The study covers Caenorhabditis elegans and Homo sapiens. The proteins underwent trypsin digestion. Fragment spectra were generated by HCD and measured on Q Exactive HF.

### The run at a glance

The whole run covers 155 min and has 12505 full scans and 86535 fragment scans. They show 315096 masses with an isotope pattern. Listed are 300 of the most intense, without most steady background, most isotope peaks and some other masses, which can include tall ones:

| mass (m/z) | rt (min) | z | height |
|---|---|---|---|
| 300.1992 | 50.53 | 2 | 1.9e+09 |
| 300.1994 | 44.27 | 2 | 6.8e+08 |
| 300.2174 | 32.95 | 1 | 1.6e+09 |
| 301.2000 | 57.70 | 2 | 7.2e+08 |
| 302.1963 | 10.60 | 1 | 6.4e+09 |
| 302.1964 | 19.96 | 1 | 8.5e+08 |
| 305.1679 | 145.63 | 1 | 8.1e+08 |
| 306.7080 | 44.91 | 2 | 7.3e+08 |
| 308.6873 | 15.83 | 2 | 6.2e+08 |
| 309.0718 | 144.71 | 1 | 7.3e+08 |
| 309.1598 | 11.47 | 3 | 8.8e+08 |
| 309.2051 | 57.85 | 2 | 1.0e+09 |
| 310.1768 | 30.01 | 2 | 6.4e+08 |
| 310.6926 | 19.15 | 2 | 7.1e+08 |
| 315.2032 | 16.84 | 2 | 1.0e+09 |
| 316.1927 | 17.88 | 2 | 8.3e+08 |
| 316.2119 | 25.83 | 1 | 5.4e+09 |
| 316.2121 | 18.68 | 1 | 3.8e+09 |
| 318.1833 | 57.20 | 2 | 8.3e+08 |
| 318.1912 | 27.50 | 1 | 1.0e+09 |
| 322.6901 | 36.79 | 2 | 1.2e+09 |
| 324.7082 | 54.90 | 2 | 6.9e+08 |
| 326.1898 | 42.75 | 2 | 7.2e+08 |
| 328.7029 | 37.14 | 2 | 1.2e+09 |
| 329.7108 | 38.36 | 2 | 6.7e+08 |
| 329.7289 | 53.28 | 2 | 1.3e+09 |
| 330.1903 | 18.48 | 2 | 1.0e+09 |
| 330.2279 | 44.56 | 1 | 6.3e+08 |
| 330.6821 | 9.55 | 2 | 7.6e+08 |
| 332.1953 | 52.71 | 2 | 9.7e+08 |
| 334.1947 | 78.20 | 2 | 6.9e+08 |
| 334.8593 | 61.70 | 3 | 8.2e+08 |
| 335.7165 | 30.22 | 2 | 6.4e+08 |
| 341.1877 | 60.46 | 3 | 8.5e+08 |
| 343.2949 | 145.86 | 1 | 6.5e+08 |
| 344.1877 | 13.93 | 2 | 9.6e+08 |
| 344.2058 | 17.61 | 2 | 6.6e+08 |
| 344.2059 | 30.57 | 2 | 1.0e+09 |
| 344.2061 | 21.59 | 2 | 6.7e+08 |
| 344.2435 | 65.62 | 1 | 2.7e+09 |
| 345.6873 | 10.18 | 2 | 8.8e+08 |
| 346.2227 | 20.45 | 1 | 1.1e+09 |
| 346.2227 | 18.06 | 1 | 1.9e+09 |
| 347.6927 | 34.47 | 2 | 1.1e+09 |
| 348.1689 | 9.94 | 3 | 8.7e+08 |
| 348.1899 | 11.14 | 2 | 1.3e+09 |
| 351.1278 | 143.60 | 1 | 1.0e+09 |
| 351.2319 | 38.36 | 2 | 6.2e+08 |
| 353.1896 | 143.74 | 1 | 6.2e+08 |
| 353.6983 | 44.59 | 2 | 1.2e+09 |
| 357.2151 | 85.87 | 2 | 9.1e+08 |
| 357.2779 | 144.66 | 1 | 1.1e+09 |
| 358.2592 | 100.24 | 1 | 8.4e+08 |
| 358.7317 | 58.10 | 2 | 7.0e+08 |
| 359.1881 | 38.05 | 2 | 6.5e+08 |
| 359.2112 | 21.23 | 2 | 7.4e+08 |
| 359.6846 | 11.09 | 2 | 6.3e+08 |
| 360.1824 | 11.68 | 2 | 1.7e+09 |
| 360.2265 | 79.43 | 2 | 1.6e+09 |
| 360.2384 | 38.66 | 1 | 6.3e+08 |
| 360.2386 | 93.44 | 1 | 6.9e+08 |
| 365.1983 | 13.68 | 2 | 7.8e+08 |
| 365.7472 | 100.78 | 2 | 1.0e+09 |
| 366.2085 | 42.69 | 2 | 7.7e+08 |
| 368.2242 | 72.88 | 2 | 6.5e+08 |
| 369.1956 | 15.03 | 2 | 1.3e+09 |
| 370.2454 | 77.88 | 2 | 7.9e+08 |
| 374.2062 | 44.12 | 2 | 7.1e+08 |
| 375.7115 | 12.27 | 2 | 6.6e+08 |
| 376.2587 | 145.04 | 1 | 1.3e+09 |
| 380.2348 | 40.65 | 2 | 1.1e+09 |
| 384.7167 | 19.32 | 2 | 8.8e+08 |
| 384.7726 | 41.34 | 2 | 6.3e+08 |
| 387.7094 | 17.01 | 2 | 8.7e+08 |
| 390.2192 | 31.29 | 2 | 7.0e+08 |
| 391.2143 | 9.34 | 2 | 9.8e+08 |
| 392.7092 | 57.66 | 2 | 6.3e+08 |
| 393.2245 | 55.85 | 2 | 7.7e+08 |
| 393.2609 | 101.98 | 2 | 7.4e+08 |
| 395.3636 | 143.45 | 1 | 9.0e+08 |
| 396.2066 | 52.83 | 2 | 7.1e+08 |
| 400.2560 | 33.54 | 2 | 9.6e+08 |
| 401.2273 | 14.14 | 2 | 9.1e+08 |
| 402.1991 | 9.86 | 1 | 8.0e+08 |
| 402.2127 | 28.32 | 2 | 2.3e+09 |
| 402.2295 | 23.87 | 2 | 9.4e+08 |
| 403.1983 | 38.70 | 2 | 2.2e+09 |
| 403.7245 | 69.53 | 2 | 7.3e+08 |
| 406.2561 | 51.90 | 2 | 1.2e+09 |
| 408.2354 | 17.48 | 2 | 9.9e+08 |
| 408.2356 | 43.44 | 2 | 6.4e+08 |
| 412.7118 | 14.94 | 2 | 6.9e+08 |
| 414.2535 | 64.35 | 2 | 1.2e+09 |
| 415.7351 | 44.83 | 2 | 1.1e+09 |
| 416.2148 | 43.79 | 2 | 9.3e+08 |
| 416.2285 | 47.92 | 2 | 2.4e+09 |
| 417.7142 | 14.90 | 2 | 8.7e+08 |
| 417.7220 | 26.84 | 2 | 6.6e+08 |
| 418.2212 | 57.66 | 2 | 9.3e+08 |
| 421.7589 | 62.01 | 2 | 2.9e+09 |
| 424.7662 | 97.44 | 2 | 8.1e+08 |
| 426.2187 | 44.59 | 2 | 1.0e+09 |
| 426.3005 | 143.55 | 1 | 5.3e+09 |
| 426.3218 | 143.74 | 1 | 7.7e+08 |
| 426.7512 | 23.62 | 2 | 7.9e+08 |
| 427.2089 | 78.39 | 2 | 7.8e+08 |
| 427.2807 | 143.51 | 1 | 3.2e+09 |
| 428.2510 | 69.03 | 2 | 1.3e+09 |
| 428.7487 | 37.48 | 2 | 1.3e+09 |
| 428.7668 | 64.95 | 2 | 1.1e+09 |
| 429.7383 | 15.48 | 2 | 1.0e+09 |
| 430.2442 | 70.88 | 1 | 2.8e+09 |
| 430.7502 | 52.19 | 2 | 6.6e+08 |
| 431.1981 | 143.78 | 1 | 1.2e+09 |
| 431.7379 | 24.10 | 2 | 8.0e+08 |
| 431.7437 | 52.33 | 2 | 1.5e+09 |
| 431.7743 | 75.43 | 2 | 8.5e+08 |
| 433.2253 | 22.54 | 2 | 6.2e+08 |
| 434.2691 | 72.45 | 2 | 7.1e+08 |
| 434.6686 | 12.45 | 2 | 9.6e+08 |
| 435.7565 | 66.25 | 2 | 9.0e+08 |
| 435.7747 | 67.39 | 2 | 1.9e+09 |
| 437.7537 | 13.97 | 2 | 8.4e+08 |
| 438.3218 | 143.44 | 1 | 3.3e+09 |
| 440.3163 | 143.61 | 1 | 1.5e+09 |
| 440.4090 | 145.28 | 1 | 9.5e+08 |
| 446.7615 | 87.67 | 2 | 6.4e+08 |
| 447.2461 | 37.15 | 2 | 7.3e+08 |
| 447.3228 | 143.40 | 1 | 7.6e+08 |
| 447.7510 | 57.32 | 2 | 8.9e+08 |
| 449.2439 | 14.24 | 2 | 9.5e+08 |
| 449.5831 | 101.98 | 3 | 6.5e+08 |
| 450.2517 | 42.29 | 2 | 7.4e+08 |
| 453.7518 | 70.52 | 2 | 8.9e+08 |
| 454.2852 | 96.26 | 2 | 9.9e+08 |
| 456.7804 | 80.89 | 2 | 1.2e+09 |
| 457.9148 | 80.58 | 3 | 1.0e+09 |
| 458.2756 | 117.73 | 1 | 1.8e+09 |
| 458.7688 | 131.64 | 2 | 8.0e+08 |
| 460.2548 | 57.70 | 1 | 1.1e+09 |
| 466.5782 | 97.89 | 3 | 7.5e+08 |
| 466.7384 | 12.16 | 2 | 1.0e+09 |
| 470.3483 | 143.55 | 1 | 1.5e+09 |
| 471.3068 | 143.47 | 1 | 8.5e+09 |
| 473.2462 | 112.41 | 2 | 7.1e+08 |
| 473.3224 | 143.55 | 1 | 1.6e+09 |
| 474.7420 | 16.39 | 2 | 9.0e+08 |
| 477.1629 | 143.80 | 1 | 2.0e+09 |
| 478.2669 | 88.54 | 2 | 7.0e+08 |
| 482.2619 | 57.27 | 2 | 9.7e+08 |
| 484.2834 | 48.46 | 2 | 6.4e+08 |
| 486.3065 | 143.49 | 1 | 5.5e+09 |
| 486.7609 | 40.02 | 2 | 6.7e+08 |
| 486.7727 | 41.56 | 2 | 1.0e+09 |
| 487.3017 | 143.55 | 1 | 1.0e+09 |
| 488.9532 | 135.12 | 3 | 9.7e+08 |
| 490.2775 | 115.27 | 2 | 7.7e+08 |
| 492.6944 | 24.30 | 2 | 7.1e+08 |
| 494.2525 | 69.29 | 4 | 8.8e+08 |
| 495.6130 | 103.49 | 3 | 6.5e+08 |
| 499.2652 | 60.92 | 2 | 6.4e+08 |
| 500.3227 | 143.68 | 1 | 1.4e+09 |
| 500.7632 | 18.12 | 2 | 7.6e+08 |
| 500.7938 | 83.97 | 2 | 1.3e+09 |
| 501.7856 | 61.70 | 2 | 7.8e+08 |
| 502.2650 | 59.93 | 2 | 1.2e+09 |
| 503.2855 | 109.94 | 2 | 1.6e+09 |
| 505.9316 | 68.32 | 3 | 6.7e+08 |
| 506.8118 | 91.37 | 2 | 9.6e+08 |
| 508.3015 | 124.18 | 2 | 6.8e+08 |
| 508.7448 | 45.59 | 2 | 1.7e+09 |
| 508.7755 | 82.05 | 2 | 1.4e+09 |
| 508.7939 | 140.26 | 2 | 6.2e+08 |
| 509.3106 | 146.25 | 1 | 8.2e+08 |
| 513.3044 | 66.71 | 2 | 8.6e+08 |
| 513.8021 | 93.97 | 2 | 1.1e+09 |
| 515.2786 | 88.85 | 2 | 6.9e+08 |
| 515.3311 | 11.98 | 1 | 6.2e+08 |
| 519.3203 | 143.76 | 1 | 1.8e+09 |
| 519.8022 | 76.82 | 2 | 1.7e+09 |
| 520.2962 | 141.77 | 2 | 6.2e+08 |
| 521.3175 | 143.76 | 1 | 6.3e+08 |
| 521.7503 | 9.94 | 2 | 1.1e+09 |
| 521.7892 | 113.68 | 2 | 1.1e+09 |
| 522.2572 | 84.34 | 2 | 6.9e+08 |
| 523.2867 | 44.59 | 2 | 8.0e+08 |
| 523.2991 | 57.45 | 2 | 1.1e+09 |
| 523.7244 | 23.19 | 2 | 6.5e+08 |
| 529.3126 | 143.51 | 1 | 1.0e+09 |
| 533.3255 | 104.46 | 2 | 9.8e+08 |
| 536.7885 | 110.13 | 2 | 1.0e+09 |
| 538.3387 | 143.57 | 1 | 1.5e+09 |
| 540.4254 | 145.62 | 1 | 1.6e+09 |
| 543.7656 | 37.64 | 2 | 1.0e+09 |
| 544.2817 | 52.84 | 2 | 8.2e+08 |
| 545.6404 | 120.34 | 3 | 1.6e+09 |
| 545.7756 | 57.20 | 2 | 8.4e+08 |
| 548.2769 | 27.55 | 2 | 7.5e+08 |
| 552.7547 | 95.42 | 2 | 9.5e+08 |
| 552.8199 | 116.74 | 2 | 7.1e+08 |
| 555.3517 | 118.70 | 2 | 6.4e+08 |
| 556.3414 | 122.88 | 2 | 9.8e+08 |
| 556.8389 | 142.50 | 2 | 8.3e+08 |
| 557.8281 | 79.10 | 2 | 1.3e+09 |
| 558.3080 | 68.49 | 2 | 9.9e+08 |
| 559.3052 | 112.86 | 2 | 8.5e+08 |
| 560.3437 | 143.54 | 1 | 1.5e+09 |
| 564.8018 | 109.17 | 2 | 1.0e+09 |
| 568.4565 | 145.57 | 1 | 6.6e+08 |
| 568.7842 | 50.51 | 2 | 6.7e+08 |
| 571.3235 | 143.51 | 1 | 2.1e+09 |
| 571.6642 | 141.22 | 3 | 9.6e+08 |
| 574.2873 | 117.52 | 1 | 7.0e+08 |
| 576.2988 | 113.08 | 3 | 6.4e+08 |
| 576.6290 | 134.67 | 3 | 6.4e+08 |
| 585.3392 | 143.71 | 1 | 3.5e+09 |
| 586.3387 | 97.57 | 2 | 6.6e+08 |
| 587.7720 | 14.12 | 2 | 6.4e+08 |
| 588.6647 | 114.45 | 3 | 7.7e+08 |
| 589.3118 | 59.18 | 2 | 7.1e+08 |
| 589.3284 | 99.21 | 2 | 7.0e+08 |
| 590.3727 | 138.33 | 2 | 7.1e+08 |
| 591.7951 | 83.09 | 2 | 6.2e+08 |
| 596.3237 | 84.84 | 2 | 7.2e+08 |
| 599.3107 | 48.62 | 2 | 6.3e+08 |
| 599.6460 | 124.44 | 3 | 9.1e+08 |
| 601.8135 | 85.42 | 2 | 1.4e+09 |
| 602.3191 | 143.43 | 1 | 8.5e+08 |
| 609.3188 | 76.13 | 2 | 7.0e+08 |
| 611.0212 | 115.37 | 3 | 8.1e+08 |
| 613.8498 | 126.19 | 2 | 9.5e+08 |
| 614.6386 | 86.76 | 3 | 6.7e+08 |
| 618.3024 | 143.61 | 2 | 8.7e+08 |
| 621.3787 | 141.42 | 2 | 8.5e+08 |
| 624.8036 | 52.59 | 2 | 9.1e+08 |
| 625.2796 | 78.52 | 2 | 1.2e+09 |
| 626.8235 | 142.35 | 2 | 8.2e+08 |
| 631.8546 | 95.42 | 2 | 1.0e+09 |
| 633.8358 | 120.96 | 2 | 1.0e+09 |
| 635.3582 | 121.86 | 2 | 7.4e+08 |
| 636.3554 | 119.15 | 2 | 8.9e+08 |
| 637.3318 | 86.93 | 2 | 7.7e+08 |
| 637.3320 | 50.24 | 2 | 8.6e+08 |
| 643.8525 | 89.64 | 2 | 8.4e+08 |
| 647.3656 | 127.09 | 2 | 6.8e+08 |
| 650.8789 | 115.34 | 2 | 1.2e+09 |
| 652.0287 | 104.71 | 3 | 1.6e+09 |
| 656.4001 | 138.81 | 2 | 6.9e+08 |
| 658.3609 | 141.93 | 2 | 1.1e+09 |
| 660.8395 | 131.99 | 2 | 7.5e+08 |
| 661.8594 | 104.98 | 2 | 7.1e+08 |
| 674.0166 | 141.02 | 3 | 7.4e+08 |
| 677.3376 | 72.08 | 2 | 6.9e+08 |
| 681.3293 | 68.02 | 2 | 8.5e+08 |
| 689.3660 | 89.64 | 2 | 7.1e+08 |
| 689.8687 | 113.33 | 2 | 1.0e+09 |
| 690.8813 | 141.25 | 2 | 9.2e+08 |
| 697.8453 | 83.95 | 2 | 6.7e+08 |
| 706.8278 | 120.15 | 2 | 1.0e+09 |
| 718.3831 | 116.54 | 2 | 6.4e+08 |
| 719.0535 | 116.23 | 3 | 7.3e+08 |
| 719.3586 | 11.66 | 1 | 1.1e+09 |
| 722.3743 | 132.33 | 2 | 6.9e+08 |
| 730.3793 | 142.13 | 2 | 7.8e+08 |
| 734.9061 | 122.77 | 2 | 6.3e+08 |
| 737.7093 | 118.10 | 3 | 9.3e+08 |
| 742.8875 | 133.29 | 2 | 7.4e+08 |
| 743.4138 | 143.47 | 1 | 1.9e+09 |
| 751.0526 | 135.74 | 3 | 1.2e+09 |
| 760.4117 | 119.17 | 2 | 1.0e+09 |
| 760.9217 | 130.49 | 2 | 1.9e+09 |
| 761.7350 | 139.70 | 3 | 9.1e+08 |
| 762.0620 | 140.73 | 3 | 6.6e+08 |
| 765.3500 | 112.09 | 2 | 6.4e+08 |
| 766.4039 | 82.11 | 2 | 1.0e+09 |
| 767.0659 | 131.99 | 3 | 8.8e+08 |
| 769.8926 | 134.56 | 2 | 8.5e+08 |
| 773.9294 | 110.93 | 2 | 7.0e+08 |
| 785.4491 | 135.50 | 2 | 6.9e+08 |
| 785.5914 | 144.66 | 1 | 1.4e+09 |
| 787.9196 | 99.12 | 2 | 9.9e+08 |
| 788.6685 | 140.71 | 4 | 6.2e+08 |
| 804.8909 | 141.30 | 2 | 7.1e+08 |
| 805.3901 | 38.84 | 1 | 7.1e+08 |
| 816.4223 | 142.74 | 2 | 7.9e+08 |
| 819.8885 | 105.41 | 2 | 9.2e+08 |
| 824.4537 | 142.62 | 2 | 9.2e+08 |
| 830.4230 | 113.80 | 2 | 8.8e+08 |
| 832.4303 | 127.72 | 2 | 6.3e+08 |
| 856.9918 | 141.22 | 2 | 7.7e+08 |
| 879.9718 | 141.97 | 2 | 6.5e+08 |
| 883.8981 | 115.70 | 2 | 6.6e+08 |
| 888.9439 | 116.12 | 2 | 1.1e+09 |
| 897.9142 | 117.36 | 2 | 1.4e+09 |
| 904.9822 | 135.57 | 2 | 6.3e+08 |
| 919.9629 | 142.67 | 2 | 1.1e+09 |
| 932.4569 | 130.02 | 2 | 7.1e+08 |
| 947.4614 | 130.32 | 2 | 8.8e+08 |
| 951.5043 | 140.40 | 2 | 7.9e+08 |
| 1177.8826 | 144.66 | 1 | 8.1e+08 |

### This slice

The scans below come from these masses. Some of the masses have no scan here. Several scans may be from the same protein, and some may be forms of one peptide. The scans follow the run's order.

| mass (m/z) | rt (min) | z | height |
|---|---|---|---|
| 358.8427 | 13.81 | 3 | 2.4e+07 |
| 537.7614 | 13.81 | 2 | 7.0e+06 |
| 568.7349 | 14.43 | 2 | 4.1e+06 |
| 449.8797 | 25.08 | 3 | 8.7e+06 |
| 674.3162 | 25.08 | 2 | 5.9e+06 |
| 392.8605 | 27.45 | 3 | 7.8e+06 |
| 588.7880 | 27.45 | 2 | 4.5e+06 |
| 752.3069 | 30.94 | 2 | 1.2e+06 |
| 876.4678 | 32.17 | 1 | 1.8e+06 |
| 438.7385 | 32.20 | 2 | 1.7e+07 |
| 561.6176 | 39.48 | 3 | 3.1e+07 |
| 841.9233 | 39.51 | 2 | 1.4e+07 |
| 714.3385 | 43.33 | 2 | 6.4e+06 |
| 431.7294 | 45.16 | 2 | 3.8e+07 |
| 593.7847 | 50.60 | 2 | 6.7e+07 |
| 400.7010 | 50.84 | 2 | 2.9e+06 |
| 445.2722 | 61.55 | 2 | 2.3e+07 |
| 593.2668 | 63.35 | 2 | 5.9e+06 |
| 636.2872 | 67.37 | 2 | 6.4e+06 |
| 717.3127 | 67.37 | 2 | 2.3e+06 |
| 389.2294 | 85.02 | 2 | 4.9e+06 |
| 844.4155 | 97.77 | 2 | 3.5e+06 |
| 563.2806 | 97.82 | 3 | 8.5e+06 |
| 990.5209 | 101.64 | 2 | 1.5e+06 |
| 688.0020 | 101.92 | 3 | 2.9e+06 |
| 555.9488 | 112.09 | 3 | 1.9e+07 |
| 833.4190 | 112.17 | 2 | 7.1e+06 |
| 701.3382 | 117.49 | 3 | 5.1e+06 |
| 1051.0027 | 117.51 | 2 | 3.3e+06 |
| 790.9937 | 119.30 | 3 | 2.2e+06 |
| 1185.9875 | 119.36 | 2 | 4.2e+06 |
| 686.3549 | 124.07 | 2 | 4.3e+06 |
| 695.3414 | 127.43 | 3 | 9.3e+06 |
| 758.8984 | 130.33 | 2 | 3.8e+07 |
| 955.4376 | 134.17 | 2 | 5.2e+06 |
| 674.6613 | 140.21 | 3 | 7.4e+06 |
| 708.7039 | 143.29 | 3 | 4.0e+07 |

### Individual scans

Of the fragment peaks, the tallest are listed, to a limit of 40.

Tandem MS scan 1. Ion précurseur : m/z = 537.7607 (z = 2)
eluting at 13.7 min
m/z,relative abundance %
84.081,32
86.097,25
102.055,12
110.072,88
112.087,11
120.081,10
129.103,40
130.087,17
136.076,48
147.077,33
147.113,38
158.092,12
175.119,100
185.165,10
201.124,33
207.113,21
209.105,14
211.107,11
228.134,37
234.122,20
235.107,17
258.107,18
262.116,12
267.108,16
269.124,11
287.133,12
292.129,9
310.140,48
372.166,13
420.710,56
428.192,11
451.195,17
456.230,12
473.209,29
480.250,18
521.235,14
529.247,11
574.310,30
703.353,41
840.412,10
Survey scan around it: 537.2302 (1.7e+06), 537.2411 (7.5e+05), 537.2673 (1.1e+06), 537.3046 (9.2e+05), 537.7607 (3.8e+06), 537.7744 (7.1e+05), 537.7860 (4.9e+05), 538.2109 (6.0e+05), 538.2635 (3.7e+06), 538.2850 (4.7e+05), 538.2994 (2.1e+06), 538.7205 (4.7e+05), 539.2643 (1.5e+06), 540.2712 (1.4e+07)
Leading candidate: YAHEYVHR, 0.99
Source protein: Prolyl 4-hydroxylase subunit alpha-2 (phy-2, Q20065)
Identified fragments: 102.055: imm E, 110.072: imm H, 112.087: imm R-NH3, 136.076: imm Y, 158.092: y1-NH3, 175.119: y1, 207.113: a2, 209.105: internal AH, 235.107: b2, 267.108: internal HE, 372.166: b3, 420.710: y6++, 456.230: y7++, 529.247: p-NH3++, 574.310: y4, 703.353: y5, 840.412: y6

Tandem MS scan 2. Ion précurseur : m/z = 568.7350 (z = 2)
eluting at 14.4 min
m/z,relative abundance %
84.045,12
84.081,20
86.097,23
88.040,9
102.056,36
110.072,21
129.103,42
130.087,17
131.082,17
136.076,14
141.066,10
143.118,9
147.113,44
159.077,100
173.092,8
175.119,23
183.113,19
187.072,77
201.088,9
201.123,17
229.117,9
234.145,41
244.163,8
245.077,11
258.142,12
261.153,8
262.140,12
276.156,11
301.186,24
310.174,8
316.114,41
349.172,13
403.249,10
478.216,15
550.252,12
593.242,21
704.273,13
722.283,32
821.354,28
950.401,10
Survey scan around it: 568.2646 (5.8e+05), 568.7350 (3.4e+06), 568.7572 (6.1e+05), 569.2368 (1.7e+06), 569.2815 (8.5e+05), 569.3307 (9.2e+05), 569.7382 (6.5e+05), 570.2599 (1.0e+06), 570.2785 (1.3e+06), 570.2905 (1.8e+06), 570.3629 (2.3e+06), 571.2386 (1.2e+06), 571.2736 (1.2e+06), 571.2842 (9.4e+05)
Leading candidate: DAEVEDEDSK, 0.99
Source protein: Nuclear migration protein nudC (nud-1, G5EE74)
Identified fragments: 84.045: imm E-H2O, 84.081: imm K-NH3, 88.040: a1, 102.056: imm E, 129.103: y1-H2O, 130.087: y1-NH3, 147.113: y1, 159.077: a2, 173.092: internal AE-CO, 187.072: b2, 201.088: internal AE, 201.123: internal EV-CO, 229.117: internal EV, 234.145: y2, 245.077: internal ED, 316.114: b3, 349.172: y3, 478.216: y4, 593.242: y5, 704.273: y6-H2O, 722.283: y6, 821.354: y7, 950.401: y8

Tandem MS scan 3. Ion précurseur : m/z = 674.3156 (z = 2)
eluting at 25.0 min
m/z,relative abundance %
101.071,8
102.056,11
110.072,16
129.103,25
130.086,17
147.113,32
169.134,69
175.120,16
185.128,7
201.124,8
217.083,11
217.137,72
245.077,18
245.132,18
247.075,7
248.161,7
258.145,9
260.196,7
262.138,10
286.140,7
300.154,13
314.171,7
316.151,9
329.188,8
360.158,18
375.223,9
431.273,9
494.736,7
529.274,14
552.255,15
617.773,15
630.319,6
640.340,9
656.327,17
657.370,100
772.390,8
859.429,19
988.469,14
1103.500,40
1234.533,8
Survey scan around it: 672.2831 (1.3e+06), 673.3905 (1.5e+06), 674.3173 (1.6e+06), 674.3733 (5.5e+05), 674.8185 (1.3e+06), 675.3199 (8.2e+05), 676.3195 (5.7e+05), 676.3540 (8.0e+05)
Leading candidate: LMDESDPERQK, 0.99
Source protein: PAT complex subunit CCDC47 (ccdc-47, Q23382)
Identified fragments: 101.071: imm Q, 102.056: imm E, 129.103: y1-H2O, 130.086: y1-NH3, 147.113: y1, 217.083: internal ES, 217.137: a2, 245.077: internal DE, 245.132: b2, 247.075: internal MD, 258.145: y2-NH3, 329.188: y5++, 360.158: b3, 431.273: y3, 494.736: y8++, 552.255: y9++, 617.773: y10++, 640.340: y5-NH3, 657.370: y5, 772.390: y6, 859.429: y7, 988.469: y8, 1103.500: y9, 1234.533: y10

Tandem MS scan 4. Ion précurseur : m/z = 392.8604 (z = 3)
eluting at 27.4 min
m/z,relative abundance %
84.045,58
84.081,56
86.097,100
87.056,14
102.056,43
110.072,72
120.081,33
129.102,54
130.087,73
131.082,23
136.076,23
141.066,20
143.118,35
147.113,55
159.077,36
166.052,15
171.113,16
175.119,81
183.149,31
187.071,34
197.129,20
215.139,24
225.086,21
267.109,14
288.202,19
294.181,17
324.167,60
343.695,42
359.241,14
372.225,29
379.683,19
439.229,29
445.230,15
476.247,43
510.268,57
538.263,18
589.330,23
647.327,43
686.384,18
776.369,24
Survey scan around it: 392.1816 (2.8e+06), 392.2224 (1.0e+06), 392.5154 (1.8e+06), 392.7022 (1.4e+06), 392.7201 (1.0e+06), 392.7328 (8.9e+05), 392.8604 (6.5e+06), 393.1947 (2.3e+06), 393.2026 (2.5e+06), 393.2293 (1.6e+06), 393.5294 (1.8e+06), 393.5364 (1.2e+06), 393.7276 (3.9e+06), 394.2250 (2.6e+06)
Leading candidate: TGELEHATYR, 0.99
Source protein: Prolyl 4-hydroxylase subunit alpha-2 (phy-2, Q20065)
Identified fragments: 84.045: imm E-H2O, 86.097: imm L/I, 102.056: imm E, 110.072: imm H, 131.082: a2, 136.076: imm Y, 141.066: b2-H2O, 159.077: b2, 175.119: y1, 187.071: internal GE, 267.109: internal EH, 324.167: y5++, 379.683: y6-H2O++, 439.229: y3, 445.230: y7++, 510.268: y4, 538.263: y9++, 647.327: y5, 776.369: y6

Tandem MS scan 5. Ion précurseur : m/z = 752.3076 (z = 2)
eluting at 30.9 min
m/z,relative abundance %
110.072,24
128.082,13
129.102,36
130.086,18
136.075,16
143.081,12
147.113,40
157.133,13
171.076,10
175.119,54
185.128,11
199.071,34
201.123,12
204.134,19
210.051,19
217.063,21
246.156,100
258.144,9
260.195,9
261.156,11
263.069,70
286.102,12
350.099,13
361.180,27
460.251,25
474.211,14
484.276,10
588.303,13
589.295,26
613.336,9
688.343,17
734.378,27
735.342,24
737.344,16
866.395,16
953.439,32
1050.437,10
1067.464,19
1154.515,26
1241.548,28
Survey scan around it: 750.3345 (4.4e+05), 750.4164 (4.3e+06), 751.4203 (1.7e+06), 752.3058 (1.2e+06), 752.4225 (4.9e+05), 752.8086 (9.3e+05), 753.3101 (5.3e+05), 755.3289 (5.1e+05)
Leading candidate: M[+15.9949]DSSNSNYEVDAR, 0.99
Source protein: Innexin (inx-22, Q9N3R5)
Identified fragments: 136.075: imm Y, 175.119: y1, 199.071: b2-CH4SO, 246.156: y2, 263.069: b2, 286.102: b3-CH4SO, 350.099: b3, 361.180: y3, 460.251: y4, 589.295: y5, 735.342: y6-NH3, 866.395: y7, 953.439: y8, 1050.437: y9-NH3, 1067.464: y9, 1154.515: y10, 1241.548: y11

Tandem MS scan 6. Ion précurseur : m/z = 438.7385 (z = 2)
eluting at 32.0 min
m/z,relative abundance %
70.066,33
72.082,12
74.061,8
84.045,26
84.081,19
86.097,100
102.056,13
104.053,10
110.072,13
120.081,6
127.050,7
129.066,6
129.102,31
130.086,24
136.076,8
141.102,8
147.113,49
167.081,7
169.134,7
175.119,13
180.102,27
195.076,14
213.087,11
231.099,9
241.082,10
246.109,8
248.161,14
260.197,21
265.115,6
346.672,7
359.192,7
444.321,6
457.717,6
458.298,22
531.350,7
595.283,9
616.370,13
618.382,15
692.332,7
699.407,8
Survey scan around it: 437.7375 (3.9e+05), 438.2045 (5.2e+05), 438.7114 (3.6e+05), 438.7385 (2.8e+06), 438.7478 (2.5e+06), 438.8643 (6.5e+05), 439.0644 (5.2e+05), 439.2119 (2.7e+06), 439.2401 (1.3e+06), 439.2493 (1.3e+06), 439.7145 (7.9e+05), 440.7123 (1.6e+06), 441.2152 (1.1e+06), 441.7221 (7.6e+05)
Leading candidate: EESSALIK, 0.99
Source protein: Peroxisomal Membrane Protein related (pmp-2, Q18598)
Identified fragments: 84.045: imm E-H2O, 84.081: imm K-NH3, 86.097: imm L/I, 102.056: a1, 129.102: y1-H2O, 130.086: y1-NH3, 147.113: y1, 231.099: a2, 241.082: b2-H2O, 246.109: internal SSA, 260.197: y2, 359.192: internal SSAL, 444.321: y4, 531.350: y5, 618.382: y6

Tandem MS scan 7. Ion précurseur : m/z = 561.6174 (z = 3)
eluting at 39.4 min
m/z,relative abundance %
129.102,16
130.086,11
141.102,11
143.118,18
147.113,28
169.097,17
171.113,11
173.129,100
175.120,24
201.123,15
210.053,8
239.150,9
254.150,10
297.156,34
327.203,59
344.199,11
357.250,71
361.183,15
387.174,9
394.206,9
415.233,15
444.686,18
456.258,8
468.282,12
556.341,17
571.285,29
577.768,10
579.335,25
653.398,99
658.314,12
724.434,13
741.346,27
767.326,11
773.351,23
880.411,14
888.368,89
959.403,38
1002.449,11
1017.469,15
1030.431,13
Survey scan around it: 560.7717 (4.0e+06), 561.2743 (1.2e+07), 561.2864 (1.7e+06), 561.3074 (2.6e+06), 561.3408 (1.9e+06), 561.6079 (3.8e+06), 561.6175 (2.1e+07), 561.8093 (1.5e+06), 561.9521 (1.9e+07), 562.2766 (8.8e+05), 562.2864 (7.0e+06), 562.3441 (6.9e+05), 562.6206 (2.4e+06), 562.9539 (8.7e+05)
Leading candidate: VREADSDDAAPAQPLK, 0.99
Source protein: PAT complex subunit CCDC47 (ccdc-47, Q23382)
Identified fragments: 129.102: y1-H2O, 130.086: y1-NH3, 141.102: internal AP-CO, 147.113: y1, 169.097: internal AP, 239.150: b2-NH3, 297.156: internal PAQ, 327.203: y6++, 357.250: y3, 387.174: b7++, 394.206: internal PAQP, 444.686: b8++, 456.258: b4, 468.282: y4-NH3, 556.341: y5, 571.285: b5, 653.398: y6, 658.314: b6, 724.434: y7, 773.351: b7, 888.368: b8, 959.403: b9, 1002.449: a10, 1030.431: b10
Likely interfering peptide: SLGAAQHHLQYDADR (3+, m/z 561.27): 175.120: y1, 201.123: b2, 361.183: y3, 767.326: y6, 880.411: y7, 1017.469: y8

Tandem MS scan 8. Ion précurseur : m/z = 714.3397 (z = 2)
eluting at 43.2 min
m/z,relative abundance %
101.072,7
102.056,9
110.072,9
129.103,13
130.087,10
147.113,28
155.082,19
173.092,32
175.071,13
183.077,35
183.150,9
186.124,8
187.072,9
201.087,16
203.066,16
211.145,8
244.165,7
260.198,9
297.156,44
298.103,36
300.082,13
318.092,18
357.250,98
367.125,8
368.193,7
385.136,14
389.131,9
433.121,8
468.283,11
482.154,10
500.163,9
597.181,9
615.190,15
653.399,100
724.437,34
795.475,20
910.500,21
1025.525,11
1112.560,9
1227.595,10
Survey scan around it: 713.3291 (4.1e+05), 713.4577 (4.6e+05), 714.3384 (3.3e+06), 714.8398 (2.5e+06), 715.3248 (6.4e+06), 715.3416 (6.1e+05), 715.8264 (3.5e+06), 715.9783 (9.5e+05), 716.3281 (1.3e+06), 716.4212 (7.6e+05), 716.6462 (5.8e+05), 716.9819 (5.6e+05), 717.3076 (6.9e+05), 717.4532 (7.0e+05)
Compared with scan 7, the neutral mass is about 255.17 Da lighter. The peaks in common include scan 7's y1, y3, y6 and y7. Moved by the same mass: scan 7's b4 to 201.087 (b2 here).
Leading candidate: EADSDDAAPAQPLK, 0.99
Source protein: PAT complex subunit CCDC47 (ccdc-47, Q23382)
Identified fragments: 101.072: imm Q, 102.056: a1, 129.103: y1-H2O, 130.087: y1-NH3, 147.113: y1, 173.092: a2, 175.071: internal DS-CO, 183.077: b2-H2O, 183.150: internal PL-CO, 187.072: internal AD, 201.087: b2, 203.066: internal DS, 211.145: internal PL, 260.198: y2, 297.156: internal PAQ, 298.103: b3-H2O, 300.082: internal DSD-H2O, 318.092: internal DSD, 357.250: y3, 368.193: internal APAQ, 385.136: b4-H2O, 389.131: internal ADSD, 433.121: internal DSDD, 468.283: y4-NH3, 500.163: b5-H2O, 615.190: b6-H2O, 653.399: y6, 724.437: y7, 795.475: y8, 910.500: y9, 1025.525: y10, 1112.560: y11, 1227.595: y12

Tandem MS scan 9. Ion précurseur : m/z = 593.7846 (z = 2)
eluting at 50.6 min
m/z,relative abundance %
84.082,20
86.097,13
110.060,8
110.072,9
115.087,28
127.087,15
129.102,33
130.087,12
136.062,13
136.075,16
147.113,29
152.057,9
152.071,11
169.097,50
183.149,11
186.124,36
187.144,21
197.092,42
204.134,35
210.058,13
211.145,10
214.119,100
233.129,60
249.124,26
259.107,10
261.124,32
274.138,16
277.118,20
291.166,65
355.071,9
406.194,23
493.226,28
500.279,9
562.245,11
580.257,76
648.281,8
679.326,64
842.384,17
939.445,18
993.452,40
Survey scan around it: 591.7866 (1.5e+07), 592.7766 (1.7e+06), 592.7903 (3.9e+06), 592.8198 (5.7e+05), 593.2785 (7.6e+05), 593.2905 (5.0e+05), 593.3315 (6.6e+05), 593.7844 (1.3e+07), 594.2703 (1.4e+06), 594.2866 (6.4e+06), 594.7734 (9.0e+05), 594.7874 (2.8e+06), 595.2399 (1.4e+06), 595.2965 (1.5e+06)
Leading candidate: no peptide assigned

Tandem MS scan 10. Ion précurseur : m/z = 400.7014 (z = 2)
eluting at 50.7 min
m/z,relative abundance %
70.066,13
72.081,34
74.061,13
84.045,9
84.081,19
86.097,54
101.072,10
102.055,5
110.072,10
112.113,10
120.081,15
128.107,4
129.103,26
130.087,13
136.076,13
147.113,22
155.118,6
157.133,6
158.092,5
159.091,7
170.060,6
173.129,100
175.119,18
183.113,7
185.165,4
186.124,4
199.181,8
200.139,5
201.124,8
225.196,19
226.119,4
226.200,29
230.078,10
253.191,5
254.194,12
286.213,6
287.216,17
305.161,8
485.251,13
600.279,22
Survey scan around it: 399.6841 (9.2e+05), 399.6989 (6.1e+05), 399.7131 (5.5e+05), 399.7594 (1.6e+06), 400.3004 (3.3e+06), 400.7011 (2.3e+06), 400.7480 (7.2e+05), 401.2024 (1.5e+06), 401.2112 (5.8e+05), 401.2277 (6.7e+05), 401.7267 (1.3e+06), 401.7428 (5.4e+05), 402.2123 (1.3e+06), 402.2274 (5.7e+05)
Leading candidate: unidentified

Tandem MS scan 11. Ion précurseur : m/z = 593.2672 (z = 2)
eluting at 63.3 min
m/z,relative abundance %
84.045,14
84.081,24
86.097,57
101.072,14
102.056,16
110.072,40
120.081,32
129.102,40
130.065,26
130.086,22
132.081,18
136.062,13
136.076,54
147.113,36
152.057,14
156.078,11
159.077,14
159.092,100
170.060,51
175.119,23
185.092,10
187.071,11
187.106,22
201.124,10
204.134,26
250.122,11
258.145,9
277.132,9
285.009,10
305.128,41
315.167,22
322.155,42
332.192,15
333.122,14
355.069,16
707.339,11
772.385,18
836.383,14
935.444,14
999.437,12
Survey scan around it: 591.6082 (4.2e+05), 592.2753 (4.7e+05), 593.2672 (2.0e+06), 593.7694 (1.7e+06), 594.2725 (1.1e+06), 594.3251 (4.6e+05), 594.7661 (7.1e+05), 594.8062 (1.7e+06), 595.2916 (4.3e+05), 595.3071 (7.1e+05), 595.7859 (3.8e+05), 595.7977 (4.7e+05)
Leading candidate: WYEDM[+15.9949]LQGK, 0.99
Source protein: Prolyl 4-hydroxylase subunit alpha-2 (phy-2, Q20065)
Identified fragments: 84.045: imm E-H2O, 84.081: imm K-NH3, 86.097: imm L/I, 101.072: imm Q, 102.056: imm E, 129.102: y1-H2O, 130.086: y1-NH3, 136.076: imm Y, 147.113: y1, 159.092: imm W, 187.106: y2-NH3, 204.134: y2, 315.167: y3-NH3, 322.155: a2, 332.192: y3, 707.339: y6, 772.385: y7-CH4SO, 836.383: y7, 935.444: y8-CH4SO, 999.437: y8

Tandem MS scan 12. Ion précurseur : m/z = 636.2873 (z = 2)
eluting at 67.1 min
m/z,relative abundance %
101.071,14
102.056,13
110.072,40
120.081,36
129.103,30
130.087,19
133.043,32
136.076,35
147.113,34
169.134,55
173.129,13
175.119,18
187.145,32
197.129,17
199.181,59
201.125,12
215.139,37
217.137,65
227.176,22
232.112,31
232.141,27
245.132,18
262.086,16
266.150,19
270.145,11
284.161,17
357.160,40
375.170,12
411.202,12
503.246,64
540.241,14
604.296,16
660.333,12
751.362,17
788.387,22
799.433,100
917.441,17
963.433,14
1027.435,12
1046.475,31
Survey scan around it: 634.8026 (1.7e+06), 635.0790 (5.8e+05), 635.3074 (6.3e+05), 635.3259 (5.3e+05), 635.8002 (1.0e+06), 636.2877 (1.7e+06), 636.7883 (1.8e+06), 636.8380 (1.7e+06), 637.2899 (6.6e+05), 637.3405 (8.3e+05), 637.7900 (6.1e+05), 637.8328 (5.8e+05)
Leading candidate: IMEM[+15.9949]FTPSGDK, 0.99
Source protein: PAT complex subunit CCDC47 (ccdc-47, Q23382)
Identified fragments: 102.056: imm E, 120.081: imm F, 129.103: y1-H2O, 130.087: y1-NH3, 147.113: y1, 217.137: a2, 245.132: b2, 503.246: y5, 604.296: y6, 751.362: y7, 1027.435: y9

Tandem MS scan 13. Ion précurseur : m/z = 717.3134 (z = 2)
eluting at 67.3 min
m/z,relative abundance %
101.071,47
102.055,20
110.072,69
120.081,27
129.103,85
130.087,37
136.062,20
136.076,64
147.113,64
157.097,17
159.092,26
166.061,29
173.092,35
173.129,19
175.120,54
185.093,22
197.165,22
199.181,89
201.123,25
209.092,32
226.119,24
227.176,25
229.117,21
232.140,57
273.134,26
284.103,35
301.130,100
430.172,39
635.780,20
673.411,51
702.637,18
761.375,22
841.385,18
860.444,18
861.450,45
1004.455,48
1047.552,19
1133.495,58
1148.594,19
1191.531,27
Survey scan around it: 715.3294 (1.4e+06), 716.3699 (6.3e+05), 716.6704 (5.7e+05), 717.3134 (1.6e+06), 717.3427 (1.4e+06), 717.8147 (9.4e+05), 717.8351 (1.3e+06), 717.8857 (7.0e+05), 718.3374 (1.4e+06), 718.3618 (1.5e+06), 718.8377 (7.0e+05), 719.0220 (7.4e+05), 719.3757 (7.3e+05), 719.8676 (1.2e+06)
Leading candidate: YHEYSLYMDGR, 0.99
Source protein: Peroxisomal Membrane Protein related (pmp-2, Q18598)
Identified fragments: 102.055: imm E, 110.072: imm H, 136.076: imm Y, 175.120: y1, 232.140: y2, 273.134: a2, 301.130: b2, 430.172: b3, 635.780: y10++, 841.385: y7, 1004.455: y8, 1133.495: y9

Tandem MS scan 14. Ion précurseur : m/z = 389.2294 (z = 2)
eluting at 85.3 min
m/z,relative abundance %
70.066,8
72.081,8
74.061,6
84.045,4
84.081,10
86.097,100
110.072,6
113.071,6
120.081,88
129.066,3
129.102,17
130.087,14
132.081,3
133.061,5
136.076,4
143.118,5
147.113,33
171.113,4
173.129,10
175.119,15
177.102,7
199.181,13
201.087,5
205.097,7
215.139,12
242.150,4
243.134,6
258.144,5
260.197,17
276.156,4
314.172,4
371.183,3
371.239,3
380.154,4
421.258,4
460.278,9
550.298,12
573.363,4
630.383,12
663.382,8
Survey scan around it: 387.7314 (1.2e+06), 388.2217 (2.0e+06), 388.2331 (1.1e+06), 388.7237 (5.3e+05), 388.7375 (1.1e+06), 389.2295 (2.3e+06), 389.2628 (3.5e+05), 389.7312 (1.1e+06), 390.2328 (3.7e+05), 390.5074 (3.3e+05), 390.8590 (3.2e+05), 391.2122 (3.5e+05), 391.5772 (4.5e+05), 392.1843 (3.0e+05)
Leading candidate: FGIAELK, 0.98
Source protein: Peroxisomal Membrane Protein related (pmp-2, Q18598)
Identified fragments: 84.045: imm E-H2O, 84.081: imm K-NH3, 86.097: imm L/I, 120.081: imm F, 129.102: y1-H2O, 130.087: y1-NH3, 143.118: internal GI-CO, 147.113: y1, 171.113: internal GI, 177.102: a2, 201.087: internal AE, 205.097: b2, 215.139: internal EL-CO, 242.150: internal GIA, 243.134: internal EL, 260.197: y2, 314.172: internal IAE, 460.278: y4, 573.363: y5, 630.383: y6

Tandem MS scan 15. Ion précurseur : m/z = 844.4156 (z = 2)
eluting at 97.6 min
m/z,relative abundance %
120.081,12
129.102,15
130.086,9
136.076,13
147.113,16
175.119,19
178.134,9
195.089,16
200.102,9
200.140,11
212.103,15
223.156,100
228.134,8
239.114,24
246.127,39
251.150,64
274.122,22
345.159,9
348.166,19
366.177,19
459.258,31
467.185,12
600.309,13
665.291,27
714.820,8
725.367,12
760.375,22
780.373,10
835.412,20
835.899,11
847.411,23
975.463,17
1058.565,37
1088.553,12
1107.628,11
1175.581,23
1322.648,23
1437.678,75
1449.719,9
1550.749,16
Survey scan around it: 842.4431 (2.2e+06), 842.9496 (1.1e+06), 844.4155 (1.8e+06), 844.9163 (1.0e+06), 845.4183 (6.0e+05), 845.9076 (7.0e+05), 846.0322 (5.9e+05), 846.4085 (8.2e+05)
Leading candidate: HIDFSLQSPYGGGRPG, 0.99
Source protein: Small ribosomal subunit protein uS4 (rps-9, Q20228)
Identified fragments: 120.081: imm F, 136.076: imm Y, 223.156: a2, 251.150: b2, 348.166: b3-H2O, 366.177: b3, 760.375: y8, 835.412: p-H2O++, 835.899: p-NH3++, 847.411: y9, 975.463: y10, 1088.553: y11, 1175.581: y12, 1322.648: y13, 1437.678: y14, 1550.749: y15

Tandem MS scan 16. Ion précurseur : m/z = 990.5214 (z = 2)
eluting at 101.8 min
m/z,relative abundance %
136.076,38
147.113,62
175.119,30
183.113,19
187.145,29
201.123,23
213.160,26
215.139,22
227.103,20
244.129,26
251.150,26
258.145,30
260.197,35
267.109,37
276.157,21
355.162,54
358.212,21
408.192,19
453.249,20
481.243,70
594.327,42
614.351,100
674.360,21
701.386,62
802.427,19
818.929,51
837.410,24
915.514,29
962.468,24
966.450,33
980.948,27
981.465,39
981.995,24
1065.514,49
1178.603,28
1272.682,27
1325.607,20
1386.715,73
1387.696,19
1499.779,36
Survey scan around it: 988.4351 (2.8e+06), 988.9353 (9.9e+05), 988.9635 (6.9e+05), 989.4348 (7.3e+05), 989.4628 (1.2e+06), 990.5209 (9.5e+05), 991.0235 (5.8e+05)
Leading candidate: TIEHLNEEVLTSPEQLK, 0.99
Source protein: Kinetochore protein Nuf2 homolog (him-10, Q21952)
Identified fragments: 147.113: y1, 187.145: a2, 213.160: internal VL, 215.139: b2, 227.103: internal PE, 251.150: internal HL, 260.197: y2, 267.109: internal EH, 355.162: internal PEQ, 453.249: a4, 481.243: b4, 594.327: b5, 614.351: y5, 701.386: y6, 802.427: y7, 818.929: y14++, 837.410: b7, 915.514: y8, 966.450: b8, 981.995: p-NH3++, 1065.514: b9, 1178.603: b10, 1272.682: y11, 1386.715: y12, 1499.779: y13

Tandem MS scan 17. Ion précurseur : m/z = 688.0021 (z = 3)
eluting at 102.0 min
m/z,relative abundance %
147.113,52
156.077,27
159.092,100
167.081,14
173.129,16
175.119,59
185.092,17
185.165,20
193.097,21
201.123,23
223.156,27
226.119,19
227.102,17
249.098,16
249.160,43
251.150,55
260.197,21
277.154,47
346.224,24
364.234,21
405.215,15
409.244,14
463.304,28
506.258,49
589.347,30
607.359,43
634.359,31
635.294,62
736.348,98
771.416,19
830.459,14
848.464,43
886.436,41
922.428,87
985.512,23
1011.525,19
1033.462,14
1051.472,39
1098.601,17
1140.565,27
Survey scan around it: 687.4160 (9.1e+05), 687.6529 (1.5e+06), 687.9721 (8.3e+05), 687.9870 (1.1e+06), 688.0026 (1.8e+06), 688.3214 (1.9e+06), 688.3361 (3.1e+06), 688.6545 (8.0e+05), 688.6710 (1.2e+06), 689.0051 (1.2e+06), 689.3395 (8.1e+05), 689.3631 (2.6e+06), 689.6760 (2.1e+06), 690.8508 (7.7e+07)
Leading candidate: HLLVGSPSGYEWTETTER, 0.99
Source protein: ATP synthase subunit s-like protein (CELE_Y53G8AR.8, Q9N3G1)
Identified fragments: 159.092: imm W, 167.081: internal SP-H2O, 175.119: y1, 185.092: internal SP, 223.156: a2, 251.150: b2, 346.224: b3-H2O, 364.234: b3, 405.215: y3, 463.304: b4, 506.258: y4, 589.347: b6-H2O, 607.359: b6, 635.294: y5, 736.348: y6, 830.459: b9-H2O, 848.464: b9, 922.428: y7, 1011.525: b10, 1033.462: y8-H2O, 1051.472: y8, 1140.565: b11

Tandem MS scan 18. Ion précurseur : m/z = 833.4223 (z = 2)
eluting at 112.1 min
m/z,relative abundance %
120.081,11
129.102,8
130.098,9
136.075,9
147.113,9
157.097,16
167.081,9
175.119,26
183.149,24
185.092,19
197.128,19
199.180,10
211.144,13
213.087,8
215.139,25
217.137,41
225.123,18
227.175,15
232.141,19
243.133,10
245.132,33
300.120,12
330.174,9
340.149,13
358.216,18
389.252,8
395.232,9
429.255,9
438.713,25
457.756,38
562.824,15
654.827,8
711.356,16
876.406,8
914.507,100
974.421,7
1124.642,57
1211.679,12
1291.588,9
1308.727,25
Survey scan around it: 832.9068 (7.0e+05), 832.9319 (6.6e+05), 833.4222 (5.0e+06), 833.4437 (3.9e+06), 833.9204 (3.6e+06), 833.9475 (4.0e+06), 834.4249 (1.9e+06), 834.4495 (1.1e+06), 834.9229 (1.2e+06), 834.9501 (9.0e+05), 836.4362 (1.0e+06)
Leading candidate: MILAFVDEETREGR, 0.90
Source protein: Calsequestrin (csq-1, Q20203)
Identified fragments: 120.081: imm F, 175.119: y1, 217.137: a2, 232.141: y2, 245.132: b2, 358.216: b3, 429.255: b4, 438.713: y7++, 711.356: y12++, 974.421: y8-NH3, 1291.588: y11-NH3
Likely interfering peptide: EIDPSPLPNNSITIR (2+, m/z 833.45): 243.133: b2, 389.252: y3, 914.507: y8, 1124.642: y10, 1211.679: y11, 1308.727: y12

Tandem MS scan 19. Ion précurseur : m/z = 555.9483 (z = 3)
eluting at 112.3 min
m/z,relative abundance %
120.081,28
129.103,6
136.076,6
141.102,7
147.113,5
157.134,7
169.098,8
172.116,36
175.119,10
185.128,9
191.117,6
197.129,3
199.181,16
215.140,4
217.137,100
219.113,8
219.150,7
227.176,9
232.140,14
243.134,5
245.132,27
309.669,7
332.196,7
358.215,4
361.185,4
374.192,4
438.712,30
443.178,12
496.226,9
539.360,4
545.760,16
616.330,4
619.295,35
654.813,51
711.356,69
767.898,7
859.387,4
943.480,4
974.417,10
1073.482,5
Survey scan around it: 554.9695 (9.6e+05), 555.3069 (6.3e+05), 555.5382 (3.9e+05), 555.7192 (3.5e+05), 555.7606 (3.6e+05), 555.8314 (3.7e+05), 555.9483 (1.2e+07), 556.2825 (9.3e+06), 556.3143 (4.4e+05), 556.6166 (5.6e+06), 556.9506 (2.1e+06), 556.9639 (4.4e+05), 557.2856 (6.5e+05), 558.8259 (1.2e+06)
Same neutral mass as scan 18, in a different charge state and at about the same time. Recurring here: scan 18's b2, b3, y1, y2, y7++ and y12++.
Leading candidate: MILAFVDEETREGR, 0.99
Source protein: Calsequestrin (csq-1, Q20203)
Identified fragments: 120.081: imm F, 157.134: internal LA-CO, 175.119: y1, 185.128: internal LA, 191.117: internal AF-CO, 199.181: internal IL-CO, 217.137: a2, 219.113: internal AF, 227.176: internal IL, 232.140: y2, 245.132: b2, 309.669: y5++, 332.196: internal LAF, 358.215: b3, 361.185: y3, 374.192: y6++, 438.712: y7++, 496.226: y8++, 545.760: y9++, 619.295: y10++, 654.813: y11++, 711.356: y12++, 767.898: y13++, 859.387: y7-NH3, 974.417: y8-NH3, 1073.482: y9-NH3

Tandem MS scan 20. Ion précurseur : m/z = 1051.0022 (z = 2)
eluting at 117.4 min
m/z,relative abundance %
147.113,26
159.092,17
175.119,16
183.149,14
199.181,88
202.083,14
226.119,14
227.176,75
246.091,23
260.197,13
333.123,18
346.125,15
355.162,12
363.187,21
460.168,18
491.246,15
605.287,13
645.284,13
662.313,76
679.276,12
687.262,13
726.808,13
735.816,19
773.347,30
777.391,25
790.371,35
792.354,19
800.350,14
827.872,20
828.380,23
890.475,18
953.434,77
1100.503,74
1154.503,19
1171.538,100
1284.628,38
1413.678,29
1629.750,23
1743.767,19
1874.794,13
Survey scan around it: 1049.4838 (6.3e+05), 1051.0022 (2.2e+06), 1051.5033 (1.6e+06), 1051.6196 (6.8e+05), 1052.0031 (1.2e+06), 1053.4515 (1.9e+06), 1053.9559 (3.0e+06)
Leading candidate: LIMNSEEIAFYQGNQSEK, 0.99
Source protein: Peroxisomal Membrane Protein related (pmp-2, Q18598)
Identified fragments: 147.113: y1, 199.181: a2, 202.083: internal NS, 227.176: b2, 246.091: internal MN, 333.123: internal MNS, 346.125: internal SEE, 363.187: y3, 460.168: internal NSEE, 491.246: y4, 605.287: y5, 645.284: y6-NH3, 662.313: y6, 773.347: y7-NH3, 790.371: y7, 800.350: b7-NH3, 953.434: y8, 1100.503: y9, 1154.503: y10-NH3, 1171.538: y10, 1284.628: y11, 1413.678: y12, 1629.750: y14, 1743.767: y15, 1874.794: y16

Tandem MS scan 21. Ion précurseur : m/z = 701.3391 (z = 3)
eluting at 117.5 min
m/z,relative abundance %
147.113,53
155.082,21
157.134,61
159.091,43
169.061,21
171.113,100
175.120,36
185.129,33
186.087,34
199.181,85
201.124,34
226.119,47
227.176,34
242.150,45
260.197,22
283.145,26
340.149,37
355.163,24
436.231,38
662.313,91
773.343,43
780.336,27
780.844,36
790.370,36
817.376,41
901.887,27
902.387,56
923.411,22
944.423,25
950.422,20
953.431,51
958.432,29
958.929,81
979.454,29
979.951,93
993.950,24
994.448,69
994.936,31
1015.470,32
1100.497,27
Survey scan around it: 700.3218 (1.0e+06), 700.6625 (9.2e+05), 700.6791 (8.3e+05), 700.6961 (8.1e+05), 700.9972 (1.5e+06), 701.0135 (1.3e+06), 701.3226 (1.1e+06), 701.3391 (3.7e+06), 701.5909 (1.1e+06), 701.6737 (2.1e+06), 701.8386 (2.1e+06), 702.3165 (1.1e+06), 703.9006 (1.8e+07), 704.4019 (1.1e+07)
Leading candidate: LIMNSEEIAFYQGNQSEK selected as M+1, 0.90
Source protein: Peroxisomal Membrane Protein related (pmp-2, Q18598)
Identified fragments: 147.113: y1, 199.181: a2, 227.176: b2, 662.313: y6, 773.343: y7-NH3, 790.370: y7, 817.376: b7, 953.431: y8, 994.448: y17++, 1100.497: y9

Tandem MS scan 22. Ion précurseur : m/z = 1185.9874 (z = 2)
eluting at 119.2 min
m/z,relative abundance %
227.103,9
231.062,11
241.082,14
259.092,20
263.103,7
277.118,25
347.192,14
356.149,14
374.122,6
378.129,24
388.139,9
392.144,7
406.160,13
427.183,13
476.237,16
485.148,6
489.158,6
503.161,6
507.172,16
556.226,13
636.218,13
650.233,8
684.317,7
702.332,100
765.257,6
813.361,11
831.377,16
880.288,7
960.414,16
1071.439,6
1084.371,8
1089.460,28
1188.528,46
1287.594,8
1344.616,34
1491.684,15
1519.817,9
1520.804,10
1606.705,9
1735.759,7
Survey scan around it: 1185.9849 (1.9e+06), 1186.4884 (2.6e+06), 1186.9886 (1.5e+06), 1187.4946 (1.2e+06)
Leading candidate: DDFEEEDFGVVEEEPEEAEK, 0.99
Source protein: PAT complex subunit CCDC47 (ccdc-47, Q23382)
Identified fragments: 227.103: internal EP, 231.062: b2, 241.082: internal EE-H2O, 259.092: internal EE, 263.103: internal DF, 277.118: internal FE, 347.192: y3, 374.122: internal EED, 378.129: b3, 392.144: internal DFE, 406.160: internal FEE, 427.183: internal PEEA, 476.237: y4, 489.158: b4-H2O, 503.161: internal EEED, 507.172: b4, 556.226: internal PEEAE, 636.218: b5, 684.317: y6-H2O, 702.332: y6, 765.257: b6, 813.361: y7-H2O, 831.377: y7, 880.288: b7, 960.414: y8, 1071.439: y9-H2O, 1084.371: b9, 1089.460: y9, 1188.528: y10, 1287.594: y11, 1344.616: y12, 1491.684: y13, 1606.705: y14, 1735.759: y15

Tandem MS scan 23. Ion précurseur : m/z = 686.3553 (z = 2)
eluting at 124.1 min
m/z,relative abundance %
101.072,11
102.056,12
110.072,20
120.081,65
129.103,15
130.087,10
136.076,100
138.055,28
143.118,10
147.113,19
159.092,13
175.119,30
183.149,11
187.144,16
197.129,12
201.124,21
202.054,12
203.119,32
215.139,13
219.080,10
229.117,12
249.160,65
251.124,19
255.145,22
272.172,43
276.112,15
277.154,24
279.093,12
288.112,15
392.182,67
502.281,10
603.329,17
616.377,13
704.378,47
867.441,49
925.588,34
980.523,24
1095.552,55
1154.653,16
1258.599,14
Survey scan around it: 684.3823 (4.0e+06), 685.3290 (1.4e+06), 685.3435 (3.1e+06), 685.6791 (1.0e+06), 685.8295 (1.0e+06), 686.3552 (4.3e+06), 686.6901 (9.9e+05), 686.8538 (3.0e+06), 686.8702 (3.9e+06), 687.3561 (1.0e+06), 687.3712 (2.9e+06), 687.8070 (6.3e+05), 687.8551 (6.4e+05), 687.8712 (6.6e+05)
Leading candidate: IYDLYTTMVPR, 0.99
Source protein: Small ribosomal subunit protein mS39 (let-630, Q9N584)
Identified fragments: 136.076: imm Y, 175.119: y1, 197.129: internal VP, 201.124: internal DL-CO, 229.117: internal DL, 249.160: a2, 255.145: y2-NH3, 272.172: y2, 277.154: b2, 392.182: b3, 502.281: y4, 603.329: y5, 704.378: y6, 867.441: y7, 980.523: y8, 1095.552: y9

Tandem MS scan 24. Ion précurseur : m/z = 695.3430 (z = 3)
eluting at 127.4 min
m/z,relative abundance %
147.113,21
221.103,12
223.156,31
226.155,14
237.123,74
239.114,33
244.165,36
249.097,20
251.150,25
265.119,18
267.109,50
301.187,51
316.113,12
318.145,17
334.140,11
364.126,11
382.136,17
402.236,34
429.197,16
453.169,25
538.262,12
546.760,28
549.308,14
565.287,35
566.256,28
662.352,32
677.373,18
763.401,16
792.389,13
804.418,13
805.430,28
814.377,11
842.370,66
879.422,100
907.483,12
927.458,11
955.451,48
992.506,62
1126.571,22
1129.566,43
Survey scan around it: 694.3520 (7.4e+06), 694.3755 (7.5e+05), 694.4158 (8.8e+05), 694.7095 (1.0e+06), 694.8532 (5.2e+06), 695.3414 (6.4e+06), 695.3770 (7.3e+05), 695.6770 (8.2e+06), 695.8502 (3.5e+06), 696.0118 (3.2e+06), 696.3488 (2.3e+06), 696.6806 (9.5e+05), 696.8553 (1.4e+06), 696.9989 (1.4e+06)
Leading candidate: HEDAIEFIHISDQFTGPK, 0.99
Source protein: PAT complex subunit CCDC47 (ccdc-47, Q23382)
Identified fragments: 147.113: y1, 223.156: internal IH-CO, 226.155: y2-H2O, 239.114: a2, 244.165: y2, 249.097: b2-H2O, 251.150: internal IH, 267.109: b2, 301.187: y3, 316.113: internal EDA, 364.126: b3-H2O, 382.136: b3, 402.236: y4, 429.197: internal EDAI, 453.169: b4, 538.262: a5, 546.760: b9++, 549.308: y5, 565.287: y10++, 566.256: b5, 792.389: y7, 814.377: a7, 842.370: b7, 879.422: y8, 927.458: a8, 955.451: b8, 992.506: y9, 1129.566: y10

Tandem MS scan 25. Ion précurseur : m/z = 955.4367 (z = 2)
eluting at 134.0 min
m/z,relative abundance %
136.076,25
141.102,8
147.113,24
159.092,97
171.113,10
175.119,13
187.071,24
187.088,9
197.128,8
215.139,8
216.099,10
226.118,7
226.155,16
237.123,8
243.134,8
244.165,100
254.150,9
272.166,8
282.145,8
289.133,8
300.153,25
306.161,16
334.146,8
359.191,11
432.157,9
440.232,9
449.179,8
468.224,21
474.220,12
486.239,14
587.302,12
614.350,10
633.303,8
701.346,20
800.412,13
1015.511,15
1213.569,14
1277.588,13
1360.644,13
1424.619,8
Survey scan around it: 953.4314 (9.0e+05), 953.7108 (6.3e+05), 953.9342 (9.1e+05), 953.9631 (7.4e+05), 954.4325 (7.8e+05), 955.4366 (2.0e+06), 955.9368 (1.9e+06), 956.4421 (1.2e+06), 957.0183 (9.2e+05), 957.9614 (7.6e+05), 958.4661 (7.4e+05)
Leading candidate: EGIWFDM[+15.9949]SQVNLDDPK, 0.99
Source protein: Calsequestrin (csq-1, Q20203)
Identified fragments: 147.113: y1, 159.092: imm W, 171.113: internal GI, 187.071: b2, 216.099: internal SQ, 226.155: y2-H2O, 244.165: y2, 272.166: a3, 282.145: b3-H2O, 300.153: b3, 359.191: y3, 449.179: internal WFD, 468.224: b4-H2O, 474.220: y4, 486.239: b4, 587.302: y5, 633.303: b5, 701.346: y6, 800.412: y7, 1015.511: y9, 1213.569: y11-CH4SO, 1277.588: y11, 1360.644: y12-CH4SO, 1424.619: y12

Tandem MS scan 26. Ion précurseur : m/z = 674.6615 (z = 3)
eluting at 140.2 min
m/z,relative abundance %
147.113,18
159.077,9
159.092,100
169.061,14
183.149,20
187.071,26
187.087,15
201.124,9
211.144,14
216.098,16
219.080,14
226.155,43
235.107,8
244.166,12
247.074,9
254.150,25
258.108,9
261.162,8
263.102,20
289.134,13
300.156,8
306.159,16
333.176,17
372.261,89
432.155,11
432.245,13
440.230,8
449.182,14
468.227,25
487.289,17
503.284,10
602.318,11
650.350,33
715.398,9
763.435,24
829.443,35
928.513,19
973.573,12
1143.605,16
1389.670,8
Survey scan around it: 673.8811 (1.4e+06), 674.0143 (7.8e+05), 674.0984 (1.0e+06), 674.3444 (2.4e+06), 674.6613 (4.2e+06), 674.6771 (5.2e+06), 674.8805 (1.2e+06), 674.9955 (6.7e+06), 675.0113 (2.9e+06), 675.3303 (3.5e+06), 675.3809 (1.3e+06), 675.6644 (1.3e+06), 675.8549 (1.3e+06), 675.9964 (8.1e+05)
Relative to scan 25, this peptide measures about 112.10 Da heavier. Recurring here: that scan's b2, b3 and y1. Shifted by that mass: scan 25's y11 to 1389.670 (y12 here).
Leading candidate: EGIWFDMSQVNLDDPKK, 0.99
Source protein: Calsequestrin (csq-1, Q20203)
Identified fragments: 147.113: y1, 159.077: a2, 159.092: imm W, 169.061: b2-H2O, 187.071: b2, 216.098: internal SQ, 219.080: internal MS, 226.155: internal PK, 235.107: internal FD-CO, 247.074: internal DM, 263.102: internal FD, 300.156: b3, 372.261: y3, 449.182: internal WFD, 468.227: b4-H2O, 487.289: y4, 602.318: y5, 715.398: y6, 829.443: y7, 928.513: y8, 1143.605: y10, 1389.670: y12

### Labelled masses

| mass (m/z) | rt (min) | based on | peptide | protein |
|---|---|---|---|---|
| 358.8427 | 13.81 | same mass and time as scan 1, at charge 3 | YAHEYVHR | phy-2 |
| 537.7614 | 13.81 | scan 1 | YAHEYVHR | phy-2 |
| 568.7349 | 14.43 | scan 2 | DAEVEDEDSK | nud-1 |
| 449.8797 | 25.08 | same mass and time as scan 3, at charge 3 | LMDESDPERQK | ccdc-47 |
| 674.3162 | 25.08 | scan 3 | LMDESDPERQK | ccdc-47 |
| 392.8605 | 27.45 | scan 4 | TGELEHATYR | phy-2 |
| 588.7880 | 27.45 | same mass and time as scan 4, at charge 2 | TGELEHATYR | phy-2 |
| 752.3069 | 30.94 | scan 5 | M[+15.9949]DSSNSNYEVDAR | inx-22 |
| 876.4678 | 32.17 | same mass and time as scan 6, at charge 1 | EESSALIK | pmp-2 |
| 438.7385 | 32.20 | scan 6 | EESSALIK | pmp-2 |
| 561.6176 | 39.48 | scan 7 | VREADSDDAAPAQPLK | ccdc-47 |
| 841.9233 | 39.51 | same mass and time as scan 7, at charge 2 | VREADSDDAAPAQPLK | ccdc-47 |
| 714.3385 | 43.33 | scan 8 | EADSDDAAPAQPLK | ccdc-47 |
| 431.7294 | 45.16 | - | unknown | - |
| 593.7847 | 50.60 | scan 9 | unknown | - |
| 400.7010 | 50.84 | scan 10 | unknown | - |
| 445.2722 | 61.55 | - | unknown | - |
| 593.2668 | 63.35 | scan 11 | WYEDM[+15.9949]LQGK | phy-2 |
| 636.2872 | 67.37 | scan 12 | IMEM[+15.9949]FTPSGDK | ccdc-47 |
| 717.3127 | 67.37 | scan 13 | YHEYSLYMDGR | pmp-2 |
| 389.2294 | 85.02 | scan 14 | FGIAELK | pmp-2 |
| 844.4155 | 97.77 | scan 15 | HIDFSLQSPYGGGRPG | rps-9 |
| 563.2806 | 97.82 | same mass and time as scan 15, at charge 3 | HIDFSLQSPYGGGRPG | rps-9 |
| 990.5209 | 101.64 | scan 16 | TIEHLNEEVLTSPEQLK | him-10 |
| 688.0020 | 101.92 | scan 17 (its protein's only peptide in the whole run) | HLLVGSPSGYEWTETTER | ATP synthase subunit s-like protein (Q9N3G1) (rests on one peptide) |
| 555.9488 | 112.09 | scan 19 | MILAFVDEETREGR | csq-1 |
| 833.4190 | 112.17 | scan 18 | MILAFVDEETREGR | csq-1 |
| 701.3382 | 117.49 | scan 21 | LIMNSEEIAFYQGNQSEK selected as M+1 | pmp-2 |
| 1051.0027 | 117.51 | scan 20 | LIMNSEEIAFYQGNQSEK | pmp-2 |
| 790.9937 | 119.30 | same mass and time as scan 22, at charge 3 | DDFEEEDFGVVEEEPEEAEK | ccdc-47 |
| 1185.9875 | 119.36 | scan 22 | DDFEEEDFGVVEEEPEEAEK | ccdc-47 |
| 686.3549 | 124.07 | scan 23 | IYDLYTTMVPR | let-630 |
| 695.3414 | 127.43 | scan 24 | HEDAIEFIHISDQFTGPK | ccdc-47 |
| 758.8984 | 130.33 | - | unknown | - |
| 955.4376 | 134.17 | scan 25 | EGIWFDM[+15.9949]SQVNLDDPK | csq-1 |
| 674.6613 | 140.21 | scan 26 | EGIWFDMSQVNLDDPKK | csq-1 |
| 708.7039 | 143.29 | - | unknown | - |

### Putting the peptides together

- Scans 1, 4 and 11: 3 peptides of Prolyl 4-hydroxylase subunit alpha-2 (phy-2, Q20065). These scans cover residues 56-63, 248-256 and 360-369 of its 539 residues.
- Scans 3, 7, 8, 12, 22 and 24: 6 peptides of PAT complex subunit CCDC47 (ccdc-47, Q23382). These scans cover residues 54-89, 202-212, 293-310 and 408-418 of its 442 residues.
- Scans 6, 13, 14, 20 and 21: 4 peptides of Peroxisomal Membrane Protein related (pmp-2, Q18598). These scans cover residues 148-154, 275-292, 418-425 and 634-644 of its 661 residues.
- Scans 18, 19, 25 and 26: 3 peptides of Calsequestrin (csq-1, Q20203). These scans cover residues 279-292 and 352-368 of its 417 residues.